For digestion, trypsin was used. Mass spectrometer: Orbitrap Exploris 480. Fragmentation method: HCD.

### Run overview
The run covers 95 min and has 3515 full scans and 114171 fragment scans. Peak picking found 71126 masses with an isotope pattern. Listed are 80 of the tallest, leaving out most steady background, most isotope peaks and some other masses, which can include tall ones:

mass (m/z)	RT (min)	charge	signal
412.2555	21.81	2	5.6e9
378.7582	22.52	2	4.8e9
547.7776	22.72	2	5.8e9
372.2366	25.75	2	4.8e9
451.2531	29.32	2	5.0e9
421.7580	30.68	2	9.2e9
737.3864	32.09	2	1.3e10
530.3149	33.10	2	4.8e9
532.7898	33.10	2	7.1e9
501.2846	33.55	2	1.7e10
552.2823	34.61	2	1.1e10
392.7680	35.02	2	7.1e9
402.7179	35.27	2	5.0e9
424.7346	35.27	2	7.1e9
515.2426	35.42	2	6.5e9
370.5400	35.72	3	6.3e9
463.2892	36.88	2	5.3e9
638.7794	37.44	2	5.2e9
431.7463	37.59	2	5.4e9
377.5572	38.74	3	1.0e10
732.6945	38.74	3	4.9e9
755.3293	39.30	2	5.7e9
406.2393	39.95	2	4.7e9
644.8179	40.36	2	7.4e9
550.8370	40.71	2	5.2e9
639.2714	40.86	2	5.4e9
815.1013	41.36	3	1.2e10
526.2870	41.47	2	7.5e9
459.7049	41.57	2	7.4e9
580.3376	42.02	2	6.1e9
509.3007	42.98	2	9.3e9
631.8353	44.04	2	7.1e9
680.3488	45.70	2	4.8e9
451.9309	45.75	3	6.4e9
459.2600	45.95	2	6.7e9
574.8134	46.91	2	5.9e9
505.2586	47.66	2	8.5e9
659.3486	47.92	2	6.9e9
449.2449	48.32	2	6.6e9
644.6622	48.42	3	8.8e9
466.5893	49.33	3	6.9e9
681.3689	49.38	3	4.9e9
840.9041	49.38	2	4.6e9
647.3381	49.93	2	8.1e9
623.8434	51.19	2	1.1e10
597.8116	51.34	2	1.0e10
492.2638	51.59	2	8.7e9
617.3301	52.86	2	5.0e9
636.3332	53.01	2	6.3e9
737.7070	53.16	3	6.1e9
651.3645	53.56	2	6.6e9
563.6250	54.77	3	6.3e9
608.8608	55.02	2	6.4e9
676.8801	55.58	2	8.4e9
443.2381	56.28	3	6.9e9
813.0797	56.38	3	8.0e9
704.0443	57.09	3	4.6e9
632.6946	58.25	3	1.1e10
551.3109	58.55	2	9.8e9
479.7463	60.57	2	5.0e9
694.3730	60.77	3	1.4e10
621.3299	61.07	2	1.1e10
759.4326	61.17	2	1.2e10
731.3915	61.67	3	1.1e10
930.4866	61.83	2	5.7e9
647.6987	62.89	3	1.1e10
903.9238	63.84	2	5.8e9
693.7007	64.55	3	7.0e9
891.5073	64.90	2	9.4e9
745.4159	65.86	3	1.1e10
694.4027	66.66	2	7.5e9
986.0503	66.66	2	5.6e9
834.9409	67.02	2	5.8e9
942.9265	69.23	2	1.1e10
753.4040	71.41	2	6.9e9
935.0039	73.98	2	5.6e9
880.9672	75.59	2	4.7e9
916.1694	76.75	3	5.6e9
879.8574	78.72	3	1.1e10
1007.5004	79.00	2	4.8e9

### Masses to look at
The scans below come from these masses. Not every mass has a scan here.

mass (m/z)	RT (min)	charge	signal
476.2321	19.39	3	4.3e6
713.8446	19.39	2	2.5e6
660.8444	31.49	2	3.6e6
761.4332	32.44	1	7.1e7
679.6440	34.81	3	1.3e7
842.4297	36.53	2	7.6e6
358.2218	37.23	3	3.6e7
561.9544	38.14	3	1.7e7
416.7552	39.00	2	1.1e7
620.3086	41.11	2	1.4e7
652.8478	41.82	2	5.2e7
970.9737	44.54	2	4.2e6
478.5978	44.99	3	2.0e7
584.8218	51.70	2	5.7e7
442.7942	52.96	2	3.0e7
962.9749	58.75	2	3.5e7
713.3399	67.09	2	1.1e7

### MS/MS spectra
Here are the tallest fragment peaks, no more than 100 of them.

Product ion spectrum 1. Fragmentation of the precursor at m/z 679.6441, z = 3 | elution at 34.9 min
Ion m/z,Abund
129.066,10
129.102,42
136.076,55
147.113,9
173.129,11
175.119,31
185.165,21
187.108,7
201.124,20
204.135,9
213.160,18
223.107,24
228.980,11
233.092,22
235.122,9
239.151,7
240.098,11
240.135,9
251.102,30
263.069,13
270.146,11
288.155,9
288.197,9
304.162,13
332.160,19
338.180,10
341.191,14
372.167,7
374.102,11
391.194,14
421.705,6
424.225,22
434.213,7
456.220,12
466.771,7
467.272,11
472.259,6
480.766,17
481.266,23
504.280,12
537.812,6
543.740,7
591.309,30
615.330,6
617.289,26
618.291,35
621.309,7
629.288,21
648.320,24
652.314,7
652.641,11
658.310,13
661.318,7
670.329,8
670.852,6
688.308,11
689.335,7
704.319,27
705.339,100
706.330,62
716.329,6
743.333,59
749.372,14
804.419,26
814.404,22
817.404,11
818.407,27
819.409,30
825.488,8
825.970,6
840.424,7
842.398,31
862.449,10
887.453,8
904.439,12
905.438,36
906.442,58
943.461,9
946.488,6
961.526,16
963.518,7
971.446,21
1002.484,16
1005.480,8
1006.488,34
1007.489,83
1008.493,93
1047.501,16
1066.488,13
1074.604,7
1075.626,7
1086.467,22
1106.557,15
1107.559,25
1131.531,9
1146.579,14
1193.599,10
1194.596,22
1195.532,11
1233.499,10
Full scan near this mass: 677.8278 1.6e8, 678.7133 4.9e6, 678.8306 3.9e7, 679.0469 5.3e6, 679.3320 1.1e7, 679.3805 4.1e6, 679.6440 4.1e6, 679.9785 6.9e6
Annotated peaks: none
Leading candidate: no reliable match

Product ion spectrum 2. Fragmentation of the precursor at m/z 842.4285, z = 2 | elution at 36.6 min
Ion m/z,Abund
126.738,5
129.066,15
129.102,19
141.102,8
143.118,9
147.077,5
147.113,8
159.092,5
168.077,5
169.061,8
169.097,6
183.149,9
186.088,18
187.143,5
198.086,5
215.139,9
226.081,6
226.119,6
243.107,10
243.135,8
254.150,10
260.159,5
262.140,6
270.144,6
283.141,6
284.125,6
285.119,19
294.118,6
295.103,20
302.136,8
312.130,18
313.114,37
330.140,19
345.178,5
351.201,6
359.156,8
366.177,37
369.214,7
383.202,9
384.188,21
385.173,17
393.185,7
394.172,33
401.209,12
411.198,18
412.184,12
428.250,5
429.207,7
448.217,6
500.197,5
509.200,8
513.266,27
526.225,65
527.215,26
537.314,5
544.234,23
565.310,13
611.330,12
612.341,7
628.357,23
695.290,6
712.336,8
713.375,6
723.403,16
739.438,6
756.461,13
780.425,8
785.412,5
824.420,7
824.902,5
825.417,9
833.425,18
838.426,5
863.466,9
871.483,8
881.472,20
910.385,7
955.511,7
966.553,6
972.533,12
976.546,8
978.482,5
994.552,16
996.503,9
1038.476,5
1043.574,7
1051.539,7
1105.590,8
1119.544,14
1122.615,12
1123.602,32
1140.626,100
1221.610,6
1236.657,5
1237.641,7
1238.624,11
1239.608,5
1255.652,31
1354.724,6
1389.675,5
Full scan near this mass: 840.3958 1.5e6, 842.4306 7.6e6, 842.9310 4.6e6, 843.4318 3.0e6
Annotated peaks: none
Leading candidate: not identified

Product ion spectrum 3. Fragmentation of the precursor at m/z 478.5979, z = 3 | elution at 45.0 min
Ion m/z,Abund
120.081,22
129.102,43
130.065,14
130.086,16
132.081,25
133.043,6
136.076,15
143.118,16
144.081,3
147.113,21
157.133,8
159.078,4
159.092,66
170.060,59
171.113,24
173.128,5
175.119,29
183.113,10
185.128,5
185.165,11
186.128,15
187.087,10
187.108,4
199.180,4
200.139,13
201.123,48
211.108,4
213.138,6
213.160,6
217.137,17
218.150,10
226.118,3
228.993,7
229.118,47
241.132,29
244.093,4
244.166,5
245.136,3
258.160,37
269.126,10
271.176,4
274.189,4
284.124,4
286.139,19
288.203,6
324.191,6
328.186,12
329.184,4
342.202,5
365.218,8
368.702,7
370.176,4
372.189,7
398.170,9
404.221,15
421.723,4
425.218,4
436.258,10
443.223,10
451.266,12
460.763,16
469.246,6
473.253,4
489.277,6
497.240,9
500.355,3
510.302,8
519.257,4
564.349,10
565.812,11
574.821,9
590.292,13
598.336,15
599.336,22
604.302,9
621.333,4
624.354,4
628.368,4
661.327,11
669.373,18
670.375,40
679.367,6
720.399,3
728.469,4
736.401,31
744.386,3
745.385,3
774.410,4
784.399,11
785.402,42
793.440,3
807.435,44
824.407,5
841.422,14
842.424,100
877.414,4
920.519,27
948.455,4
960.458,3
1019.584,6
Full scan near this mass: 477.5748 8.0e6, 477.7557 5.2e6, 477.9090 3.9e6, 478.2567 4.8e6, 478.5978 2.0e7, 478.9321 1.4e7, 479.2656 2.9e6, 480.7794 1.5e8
Annotated peaks: 159.09 = imm W; 201.12 = y2-17; 807.44 = y8; 129.10 = y1-18; 258.16 = a2; 736.40 = y7; 920.52 = y9; 120.08 = imm F; 147.11 = y1; 130.09 = y1-17; 460.76 = y9^2; 404.22 = y8^2; 200.14 = y2-18; 328.19 = int VEV; 565.81 = y11-18^2; 183.11 = y3^2; 564.35 = y5; 436.26 = y4; 218.15 = y2; 574.82 = y11^2; 510.30 = y10^2; 365.22 = y3; 368.70 = y7^2; 372.19 = int AGDK; 1019.58 = y10; 679.37 = y6; 324.19 = int EVL-18; 342.20 = int EVL; 244.09 = int AGD; 624.35 = y12^2
Leading candidate: WVEVLAGDKAFAK (99%)

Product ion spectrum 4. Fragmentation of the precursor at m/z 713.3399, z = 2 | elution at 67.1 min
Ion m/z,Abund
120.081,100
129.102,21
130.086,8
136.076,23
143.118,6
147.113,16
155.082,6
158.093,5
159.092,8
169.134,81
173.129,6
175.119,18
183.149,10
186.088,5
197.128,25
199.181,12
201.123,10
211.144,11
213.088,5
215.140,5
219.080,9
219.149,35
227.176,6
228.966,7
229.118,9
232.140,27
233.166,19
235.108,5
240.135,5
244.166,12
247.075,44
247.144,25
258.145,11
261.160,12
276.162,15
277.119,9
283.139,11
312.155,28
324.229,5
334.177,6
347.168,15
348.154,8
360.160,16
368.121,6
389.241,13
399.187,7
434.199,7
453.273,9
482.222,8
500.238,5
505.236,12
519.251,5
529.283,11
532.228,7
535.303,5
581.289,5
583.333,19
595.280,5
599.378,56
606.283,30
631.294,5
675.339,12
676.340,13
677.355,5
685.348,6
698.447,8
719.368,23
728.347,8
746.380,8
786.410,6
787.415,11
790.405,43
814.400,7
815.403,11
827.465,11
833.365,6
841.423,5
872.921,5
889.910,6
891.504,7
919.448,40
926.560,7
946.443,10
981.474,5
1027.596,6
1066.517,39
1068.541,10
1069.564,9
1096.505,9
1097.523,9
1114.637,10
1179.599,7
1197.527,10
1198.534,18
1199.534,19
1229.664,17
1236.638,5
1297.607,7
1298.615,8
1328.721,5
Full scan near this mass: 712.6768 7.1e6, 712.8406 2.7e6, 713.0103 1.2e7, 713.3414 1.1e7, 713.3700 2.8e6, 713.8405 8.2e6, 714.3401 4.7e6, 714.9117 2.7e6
Annotated peaks: 120.08 = imm F; 247.08 = b2; 790.41 = y7; 919.45 = y8; 1066.52 = y9; 606.28 = y5; 719.37 = y6; 175.12 = y1; 360.16 = b3; 219.08 = a2; 348.15 = int FEA; 1179.60 = y10; 519.25 = y4; 158.09 = y1-17
Leading candidate: MDIFEAISNETR (99%)

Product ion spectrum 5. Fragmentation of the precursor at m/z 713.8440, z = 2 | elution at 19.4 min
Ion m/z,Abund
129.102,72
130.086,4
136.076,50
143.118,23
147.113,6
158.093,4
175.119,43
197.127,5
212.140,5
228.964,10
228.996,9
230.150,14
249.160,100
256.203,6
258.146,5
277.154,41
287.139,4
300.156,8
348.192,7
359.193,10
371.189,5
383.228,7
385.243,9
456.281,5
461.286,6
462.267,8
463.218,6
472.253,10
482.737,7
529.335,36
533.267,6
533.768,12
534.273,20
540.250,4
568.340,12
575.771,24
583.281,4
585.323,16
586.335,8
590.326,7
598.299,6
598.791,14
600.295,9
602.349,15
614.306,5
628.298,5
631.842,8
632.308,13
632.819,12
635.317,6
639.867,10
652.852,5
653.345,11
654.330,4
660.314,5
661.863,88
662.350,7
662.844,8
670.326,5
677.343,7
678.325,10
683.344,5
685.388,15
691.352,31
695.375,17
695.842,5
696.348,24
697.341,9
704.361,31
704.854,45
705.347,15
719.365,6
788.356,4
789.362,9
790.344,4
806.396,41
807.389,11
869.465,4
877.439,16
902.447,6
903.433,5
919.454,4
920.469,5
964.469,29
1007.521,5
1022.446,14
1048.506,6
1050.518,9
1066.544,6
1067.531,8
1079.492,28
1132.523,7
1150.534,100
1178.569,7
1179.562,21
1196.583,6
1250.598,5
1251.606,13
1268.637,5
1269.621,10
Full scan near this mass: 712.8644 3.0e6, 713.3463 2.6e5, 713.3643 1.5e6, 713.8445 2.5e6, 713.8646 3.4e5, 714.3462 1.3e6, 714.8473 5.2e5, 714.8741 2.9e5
Annotated peaks: 1150.53 = y11; 249.16 = a2; 129.10 = y1-18; 136.08 = imm Y; 277.15 = b2; 806.40 = y7; 964.47 = y9; 1079.49 = y10; 575.77 = y11^2; 877.44 = y8; 632.31 = y12^2; 300.16 = int IAD; 348.19 = b3; 1132.52 = y11-18; 482.74 = y9^2; 590.33 = y5; 147.11 = y1; 463.22 = b4; 719.37 = y6; 461.29 = y4; 540.25 = y10^2; 130.09 = y1-17
Leading candidate: YIADSASEEASRK (99%)

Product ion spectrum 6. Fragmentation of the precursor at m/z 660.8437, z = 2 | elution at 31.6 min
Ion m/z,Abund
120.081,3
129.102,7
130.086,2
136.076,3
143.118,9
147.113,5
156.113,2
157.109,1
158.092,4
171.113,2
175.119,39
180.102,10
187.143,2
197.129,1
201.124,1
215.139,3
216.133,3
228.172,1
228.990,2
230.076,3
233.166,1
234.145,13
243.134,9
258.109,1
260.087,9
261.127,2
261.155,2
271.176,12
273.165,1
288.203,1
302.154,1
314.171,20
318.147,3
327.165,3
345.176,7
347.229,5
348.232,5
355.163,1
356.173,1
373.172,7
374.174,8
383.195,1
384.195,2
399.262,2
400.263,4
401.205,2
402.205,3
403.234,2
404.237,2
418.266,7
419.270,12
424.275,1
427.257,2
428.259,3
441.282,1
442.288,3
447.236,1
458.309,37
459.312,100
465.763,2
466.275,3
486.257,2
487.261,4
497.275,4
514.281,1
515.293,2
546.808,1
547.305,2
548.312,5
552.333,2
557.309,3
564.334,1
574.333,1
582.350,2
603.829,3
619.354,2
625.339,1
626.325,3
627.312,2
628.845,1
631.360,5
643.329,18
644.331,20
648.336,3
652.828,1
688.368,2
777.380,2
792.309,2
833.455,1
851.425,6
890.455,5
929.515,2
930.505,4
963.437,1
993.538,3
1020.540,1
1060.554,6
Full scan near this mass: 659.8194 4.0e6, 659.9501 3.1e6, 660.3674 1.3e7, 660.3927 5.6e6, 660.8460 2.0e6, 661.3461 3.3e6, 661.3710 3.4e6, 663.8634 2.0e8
Annotated peaks: 129.10 = y1-18; 1060.55 = y10; 147.11 = y1; 890.46 = y8; 318.15 = b3; 402.21 = y4-17; 648.34 = y6; 777.38 = y7; 130.09 = y1-17; 261.13 = b2; 197.13 = b2-64; 628.85 = precursor-64^2
Leading candidate: LM[+15.9949]GILETQQSGK (90%)

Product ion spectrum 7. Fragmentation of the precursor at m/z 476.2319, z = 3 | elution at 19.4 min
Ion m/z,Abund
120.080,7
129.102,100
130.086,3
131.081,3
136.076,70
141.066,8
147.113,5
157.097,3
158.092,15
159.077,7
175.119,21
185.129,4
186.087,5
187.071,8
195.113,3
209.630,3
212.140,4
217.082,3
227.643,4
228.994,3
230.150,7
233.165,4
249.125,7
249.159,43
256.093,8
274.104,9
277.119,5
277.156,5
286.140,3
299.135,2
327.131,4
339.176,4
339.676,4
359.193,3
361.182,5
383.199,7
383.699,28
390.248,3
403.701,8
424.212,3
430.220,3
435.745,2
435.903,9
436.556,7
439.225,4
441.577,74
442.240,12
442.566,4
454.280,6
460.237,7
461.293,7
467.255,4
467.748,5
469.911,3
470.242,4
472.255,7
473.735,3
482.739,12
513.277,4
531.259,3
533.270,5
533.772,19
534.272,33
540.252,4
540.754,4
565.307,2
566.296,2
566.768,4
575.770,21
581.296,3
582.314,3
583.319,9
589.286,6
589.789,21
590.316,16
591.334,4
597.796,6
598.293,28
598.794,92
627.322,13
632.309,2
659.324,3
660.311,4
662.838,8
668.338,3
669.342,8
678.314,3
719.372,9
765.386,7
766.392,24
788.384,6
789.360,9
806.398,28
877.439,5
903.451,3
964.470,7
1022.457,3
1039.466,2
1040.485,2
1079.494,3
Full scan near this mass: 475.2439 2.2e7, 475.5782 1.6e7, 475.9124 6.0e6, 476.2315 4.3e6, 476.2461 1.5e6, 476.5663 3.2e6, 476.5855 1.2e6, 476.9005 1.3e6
The same neutral mass as scan 5, at another charge and at about the same time. Shared peaks include scan 5's y7, y8, y9, y9^2, y10, y10^2, y11^2 and y12^2.
Annotated peaks: 129.10 = y1-18; 136.08 = imm Y; 249.16 = a2; 806.40 = y7; 575.77 = y11^2; 590.32 = y5; 482.74 = y9^2; 719.37 = y6; 789.36 = y7-17; 274.10 = int ADS; 256.09 = int ADS-18; 403.70 = y7^2; 964.47 = y9; 788.38 = y7-18; 877.44 = y8; 277.16 = b2; 147.11 = y1; 540.75 = y10^2 13C; 566.77 = y11-18^2; 439.23 = y8^2; 540.25 = y10^2; 473.74 = y9-18^2; 130.09 = y1-17; 1079.49 = y10; 430.22 = y8-18^2; 390.25 = y3; 632.31 = y12^2
Leading candidate: YIADSASEEASRK (99%)

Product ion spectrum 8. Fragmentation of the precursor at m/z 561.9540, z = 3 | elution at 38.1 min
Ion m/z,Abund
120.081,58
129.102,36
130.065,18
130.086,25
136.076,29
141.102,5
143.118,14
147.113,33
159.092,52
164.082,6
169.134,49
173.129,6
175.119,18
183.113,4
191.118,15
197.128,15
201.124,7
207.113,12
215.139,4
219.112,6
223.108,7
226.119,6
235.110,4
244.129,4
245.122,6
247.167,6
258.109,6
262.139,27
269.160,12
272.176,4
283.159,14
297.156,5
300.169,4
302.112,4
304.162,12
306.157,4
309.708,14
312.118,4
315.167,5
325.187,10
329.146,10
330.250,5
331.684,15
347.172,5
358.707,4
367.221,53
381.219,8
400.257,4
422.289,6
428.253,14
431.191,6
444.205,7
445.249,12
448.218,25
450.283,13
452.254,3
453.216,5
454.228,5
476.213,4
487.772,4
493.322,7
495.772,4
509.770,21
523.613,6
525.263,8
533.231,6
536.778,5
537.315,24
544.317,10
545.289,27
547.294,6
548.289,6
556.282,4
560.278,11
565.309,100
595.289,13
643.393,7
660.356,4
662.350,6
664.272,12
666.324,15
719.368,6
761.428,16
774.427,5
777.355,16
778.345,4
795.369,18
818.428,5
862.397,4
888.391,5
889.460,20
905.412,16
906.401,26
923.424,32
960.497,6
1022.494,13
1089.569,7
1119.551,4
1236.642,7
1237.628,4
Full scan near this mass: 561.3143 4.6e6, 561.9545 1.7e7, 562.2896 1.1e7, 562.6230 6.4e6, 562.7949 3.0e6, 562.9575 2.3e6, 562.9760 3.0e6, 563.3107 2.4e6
Annotated peaks: none
Leading candidate: unassigned

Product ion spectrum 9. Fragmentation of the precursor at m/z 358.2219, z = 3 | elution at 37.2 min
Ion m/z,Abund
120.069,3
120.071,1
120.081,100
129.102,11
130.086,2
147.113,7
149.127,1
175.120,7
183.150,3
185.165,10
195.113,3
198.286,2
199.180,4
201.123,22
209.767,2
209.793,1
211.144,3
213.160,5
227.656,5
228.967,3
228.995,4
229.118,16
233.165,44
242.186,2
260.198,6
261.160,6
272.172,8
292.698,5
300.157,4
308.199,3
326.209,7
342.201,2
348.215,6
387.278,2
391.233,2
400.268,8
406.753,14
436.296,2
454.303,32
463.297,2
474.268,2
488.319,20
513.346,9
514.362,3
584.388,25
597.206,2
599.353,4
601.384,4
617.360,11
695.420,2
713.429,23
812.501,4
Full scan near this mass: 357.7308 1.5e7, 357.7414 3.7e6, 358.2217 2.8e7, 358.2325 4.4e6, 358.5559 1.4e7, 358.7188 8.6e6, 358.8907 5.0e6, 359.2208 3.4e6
Annotated peaks: 120.08 = imm F; 233.17 = a2; 584.39 = y5; 713.43 = y6; 201.12 = int VE-28; 229.12 = int VE; 406.75 = y7^2; 185.17 = int IV-28; 513.35 = y4; 400.27 = y3; 272.17 = y2; 175.12 = y1; 348.22 = y6-18^2; 261.16 = b2; 292.70 = y5^2; 213.16 = int IV; 812.50 = y7; 300.16 = int VEA; 695.42 = y6-18; 463.30 = y8^2; 342.20 = int IVE; 242.19 = int LK
Leading candidate: FIVEALKPR (99%)

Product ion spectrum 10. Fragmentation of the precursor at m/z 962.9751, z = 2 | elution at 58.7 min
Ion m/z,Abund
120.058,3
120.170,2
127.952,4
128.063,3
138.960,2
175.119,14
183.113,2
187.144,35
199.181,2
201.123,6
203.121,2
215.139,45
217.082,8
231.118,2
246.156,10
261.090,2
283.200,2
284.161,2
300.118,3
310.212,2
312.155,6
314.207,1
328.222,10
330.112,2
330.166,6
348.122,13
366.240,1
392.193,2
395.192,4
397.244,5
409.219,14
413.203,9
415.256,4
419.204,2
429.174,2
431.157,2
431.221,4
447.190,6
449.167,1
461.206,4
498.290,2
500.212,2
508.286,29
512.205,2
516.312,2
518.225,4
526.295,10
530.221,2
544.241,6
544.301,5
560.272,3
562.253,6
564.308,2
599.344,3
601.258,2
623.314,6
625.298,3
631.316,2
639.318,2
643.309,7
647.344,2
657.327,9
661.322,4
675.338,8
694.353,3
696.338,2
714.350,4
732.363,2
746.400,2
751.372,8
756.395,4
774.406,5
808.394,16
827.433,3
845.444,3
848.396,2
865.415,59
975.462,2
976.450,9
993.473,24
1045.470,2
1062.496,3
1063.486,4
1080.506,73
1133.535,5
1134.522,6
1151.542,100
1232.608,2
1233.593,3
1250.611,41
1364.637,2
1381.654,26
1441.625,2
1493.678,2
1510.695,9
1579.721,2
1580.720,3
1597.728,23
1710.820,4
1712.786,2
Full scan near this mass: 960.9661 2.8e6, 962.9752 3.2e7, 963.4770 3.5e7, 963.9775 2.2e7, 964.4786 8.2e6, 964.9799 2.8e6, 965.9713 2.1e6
Annotated peaks: none
Leading candidate: no confident match

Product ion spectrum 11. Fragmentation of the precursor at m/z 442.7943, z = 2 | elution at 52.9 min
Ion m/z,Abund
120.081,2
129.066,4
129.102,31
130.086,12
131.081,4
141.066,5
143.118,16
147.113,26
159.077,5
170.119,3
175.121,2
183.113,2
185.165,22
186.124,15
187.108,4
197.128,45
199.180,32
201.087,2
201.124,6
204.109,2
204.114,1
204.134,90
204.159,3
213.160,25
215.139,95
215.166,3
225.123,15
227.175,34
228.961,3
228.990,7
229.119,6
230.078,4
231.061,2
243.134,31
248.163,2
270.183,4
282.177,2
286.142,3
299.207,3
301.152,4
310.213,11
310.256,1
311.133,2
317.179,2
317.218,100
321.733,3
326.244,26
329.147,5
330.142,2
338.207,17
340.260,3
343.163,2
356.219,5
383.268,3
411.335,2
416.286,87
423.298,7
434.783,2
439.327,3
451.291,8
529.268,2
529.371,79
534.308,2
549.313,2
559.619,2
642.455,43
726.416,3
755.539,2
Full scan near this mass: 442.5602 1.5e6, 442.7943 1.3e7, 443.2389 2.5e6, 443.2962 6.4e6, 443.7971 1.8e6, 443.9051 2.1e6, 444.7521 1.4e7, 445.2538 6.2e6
Annotated peaks: 317.22 = y3; 215.14 = a2; 204.13 = y2; 416.29 = y4; 529.37 = y5; 642.46 = y6; 227.18 = int LI; 199.18 = int LI-28; 243.13 = b2; 129.10 = y1-18; 147.11 = y1; 326.24 = int IIV; 213.16 = int IV; 185.17 = int IV-28; 338.21 = b3-18; 225.12 = b2-18; 186.12 = y2-18; 130.09 = y1-17; 451.29 = b4-18; 356.22 = b3; 187.11 = y2-17; 270.18 = int VLG; 383.27 = int IVLG; 340.26 = int LII; 321.73 = y6^2; 299.21 = y3-18; 439.33 = int LIIV; 755.54 = y7
Leading candidate: ELIIVLGK (99%)

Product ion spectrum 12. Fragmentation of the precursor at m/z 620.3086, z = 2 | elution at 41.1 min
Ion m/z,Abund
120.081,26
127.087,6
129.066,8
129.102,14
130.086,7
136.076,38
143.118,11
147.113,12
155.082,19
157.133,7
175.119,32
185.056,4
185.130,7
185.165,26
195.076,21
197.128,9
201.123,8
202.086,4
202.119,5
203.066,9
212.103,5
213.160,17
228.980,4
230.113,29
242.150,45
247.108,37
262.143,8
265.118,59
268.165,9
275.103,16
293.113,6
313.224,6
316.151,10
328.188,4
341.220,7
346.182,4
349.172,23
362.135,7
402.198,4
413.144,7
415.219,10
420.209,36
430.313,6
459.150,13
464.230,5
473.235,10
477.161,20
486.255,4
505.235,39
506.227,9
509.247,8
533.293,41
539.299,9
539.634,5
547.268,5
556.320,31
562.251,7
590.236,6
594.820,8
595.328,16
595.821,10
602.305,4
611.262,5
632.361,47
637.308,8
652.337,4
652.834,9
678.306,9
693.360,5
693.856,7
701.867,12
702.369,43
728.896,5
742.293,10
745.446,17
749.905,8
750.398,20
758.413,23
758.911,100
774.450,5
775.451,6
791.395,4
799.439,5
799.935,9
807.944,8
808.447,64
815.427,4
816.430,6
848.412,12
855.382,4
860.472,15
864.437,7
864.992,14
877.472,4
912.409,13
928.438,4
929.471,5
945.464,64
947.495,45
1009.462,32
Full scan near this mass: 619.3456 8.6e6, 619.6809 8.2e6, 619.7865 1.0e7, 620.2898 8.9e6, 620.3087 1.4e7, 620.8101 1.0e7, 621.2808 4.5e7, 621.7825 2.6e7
Annotated peaks: 265.12 = a2; 632.36 = y6; 533.29 = y5; 136.08 = imm Y; 420.21 = y4; 349.17 = y3; 477.16 = b4-18; 745.45 = y7; 275.10 = b2-18; 860.47 = y8; 129.10 = y1-18; 147.11 = y1; 415.22 = int SDIV; 316.15 = int SDI; 262.14 = y2; 362.14 = b3-18; 130.09 = y1-17; 293.11 = b2; 328.19 = int DIV; 402.20 = y4-18
Leading candidate: EYSDIVLASDK (99%)

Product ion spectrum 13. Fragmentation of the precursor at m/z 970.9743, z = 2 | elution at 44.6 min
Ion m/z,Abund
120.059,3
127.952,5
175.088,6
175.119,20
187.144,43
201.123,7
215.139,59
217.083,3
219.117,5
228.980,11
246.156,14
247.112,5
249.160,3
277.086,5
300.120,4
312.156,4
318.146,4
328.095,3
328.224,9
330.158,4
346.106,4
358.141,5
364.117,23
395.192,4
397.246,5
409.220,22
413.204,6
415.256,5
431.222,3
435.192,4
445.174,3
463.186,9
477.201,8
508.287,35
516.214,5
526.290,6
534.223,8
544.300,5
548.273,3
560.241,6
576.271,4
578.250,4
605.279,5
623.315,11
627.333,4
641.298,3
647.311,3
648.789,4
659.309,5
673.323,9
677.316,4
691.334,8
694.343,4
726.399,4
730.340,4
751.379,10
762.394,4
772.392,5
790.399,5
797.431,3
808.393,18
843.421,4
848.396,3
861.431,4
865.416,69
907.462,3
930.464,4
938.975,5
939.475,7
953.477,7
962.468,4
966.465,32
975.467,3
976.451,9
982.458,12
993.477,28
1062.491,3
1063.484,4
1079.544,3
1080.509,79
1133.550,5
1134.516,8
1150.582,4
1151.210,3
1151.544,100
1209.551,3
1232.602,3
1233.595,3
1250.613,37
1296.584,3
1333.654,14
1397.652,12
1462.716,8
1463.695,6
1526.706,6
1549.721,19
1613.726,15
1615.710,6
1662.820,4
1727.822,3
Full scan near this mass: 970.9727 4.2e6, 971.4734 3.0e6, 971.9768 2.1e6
Annotated peaks: none
Leading candidate: no confident match

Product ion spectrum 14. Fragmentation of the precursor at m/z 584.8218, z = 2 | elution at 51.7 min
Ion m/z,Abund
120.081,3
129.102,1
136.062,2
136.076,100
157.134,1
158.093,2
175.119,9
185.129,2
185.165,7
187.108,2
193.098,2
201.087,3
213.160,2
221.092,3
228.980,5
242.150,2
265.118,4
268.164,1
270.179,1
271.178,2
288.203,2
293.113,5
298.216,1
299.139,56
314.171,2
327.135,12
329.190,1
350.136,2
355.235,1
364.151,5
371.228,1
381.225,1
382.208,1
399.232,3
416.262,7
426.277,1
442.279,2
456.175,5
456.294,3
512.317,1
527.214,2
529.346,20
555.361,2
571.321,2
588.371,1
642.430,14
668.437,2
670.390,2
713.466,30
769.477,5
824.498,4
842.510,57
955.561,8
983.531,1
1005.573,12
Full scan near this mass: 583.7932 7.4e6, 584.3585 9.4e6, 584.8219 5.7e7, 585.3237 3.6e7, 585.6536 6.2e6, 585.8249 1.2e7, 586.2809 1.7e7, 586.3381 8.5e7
Annotated peaks: 136.08 = imm Y; 842.51 = y7; 299.14 = a2; 713.47 = y6; 529.35 = y4; 642.43 = y5; 1005.57 = y8; 327.14 = b2; 175.12 = y1; 416.26 = y3; 364.15 = int YEA; 293.11 = int YE; 456.18 = b3; 824.50 = y7-18; 265.12 = int YE-28; 201.09 = int EA; 399.23 = y3-17; 242.15 = int IQ; 288.20 = y2; 314.17 = int EAI; 527.21 = b4; 271.18 = y2-17; 185.13 = int AI; 158.09 = y1-17; 355.24 = int IIQ; 512.32 = y4-17; 157.13 = int AI-28
Leading candidate: YYEAIIQLR (99%)

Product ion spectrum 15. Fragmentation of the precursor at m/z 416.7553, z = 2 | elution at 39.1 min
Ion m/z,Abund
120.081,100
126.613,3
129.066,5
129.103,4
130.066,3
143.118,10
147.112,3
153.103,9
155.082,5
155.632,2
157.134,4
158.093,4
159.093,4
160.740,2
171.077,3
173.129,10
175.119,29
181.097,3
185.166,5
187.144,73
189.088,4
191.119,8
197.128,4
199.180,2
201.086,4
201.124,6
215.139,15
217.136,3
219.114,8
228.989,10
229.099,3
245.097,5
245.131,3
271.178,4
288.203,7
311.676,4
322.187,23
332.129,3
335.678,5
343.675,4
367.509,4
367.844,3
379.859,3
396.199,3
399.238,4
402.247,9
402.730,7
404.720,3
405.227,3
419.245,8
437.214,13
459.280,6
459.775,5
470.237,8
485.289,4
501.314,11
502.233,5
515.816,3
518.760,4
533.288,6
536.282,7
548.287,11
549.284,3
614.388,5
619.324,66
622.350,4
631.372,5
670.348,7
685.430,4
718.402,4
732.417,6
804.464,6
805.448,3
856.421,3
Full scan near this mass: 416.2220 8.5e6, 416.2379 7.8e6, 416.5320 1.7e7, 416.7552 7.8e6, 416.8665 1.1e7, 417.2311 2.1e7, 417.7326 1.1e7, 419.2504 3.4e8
Annotated peaks: 120.08 = imm F; 175.12 = y1; 501.31 = y5; 402.25 = y4; 219.11 = b2; 191.12 = a2; 614.39 = y6; 158.09 = y1-17; 685.43 = y7
Leading candidate: FAIVGAVR (75%)
Likely interfering peptide: FPM[+15.9949]WHQMVR (3+, m/z 416.53): 245.13 = b2; 405.23 = y3; 533.29 = y4; 670.35 = y5; 856.42 = y6

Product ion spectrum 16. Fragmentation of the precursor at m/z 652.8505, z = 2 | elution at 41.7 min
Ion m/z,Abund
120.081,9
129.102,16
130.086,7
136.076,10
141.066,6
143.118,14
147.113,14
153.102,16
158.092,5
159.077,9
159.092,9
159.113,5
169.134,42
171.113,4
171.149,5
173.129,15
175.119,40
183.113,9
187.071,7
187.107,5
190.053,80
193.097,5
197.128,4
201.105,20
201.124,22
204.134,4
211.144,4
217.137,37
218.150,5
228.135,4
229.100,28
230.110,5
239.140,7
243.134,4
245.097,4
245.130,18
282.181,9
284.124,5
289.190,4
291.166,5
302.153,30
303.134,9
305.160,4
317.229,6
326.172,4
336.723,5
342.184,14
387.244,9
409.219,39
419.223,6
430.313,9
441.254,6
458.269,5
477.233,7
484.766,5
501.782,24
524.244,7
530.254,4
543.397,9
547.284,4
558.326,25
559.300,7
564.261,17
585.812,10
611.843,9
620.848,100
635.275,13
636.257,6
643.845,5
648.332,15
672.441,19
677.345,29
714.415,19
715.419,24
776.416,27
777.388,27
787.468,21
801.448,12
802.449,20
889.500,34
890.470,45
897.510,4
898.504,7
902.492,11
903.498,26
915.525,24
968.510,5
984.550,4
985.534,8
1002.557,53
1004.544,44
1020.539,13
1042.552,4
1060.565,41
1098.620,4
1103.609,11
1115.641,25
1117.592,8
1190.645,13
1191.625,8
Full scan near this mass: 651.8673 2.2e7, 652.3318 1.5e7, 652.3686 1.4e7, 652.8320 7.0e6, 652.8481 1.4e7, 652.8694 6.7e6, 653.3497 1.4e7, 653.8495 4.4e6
Relative to scan 6, this peptide measures about 15.99 Da lighter. The peaks in common include that scan's y1, y6, y8 and y10. Shifted by that mass: scan 6's b3 to 302.15.
Annotated peaks: 890.47 = y8; 1060.57 = y10; 217.14 = a2; 302.15 = b3; 245.13 = b2; 129.10 = y1-18; 648.33 = y6; 147.11 = y1; 985.53 = y9-18; 130.09 = y1-17; 419.22 = y4; 291.17 = y3; 643.85 = precursor-18^2; 187.11 = y2-17; 204.13 = y2; 547.28 = y5; 530.25 = y5-17; 1042.55 = y10-18
Leading candidate: LMGILETQQSGK (99%)

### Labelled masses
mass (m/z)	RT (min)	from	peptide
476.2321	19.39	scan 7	YIADSASEEASRK
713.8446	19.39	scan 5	YIADSASEEASRK
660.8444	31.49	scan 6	LM[+15.9949]GILETQQSGK
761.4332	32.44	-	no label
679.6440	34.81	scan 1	no label
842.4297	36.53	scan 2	no label
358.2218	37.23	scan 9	FIVEALKPR
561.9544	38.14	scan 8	no label
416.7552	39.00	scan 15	FAIVGAVR (uncertain)
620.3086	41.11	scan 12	EYSDIVLASDK
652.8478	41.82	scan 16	LMGILETQQSGK
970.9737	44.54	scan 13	no label
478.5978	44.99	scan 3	WVEVLAGDKAFAK
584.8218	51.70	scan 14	YYEAIIQLR
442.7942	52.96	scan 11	ELIIVLGK
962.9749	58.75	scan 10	no label
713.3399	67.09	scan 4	MDIFEAISNETR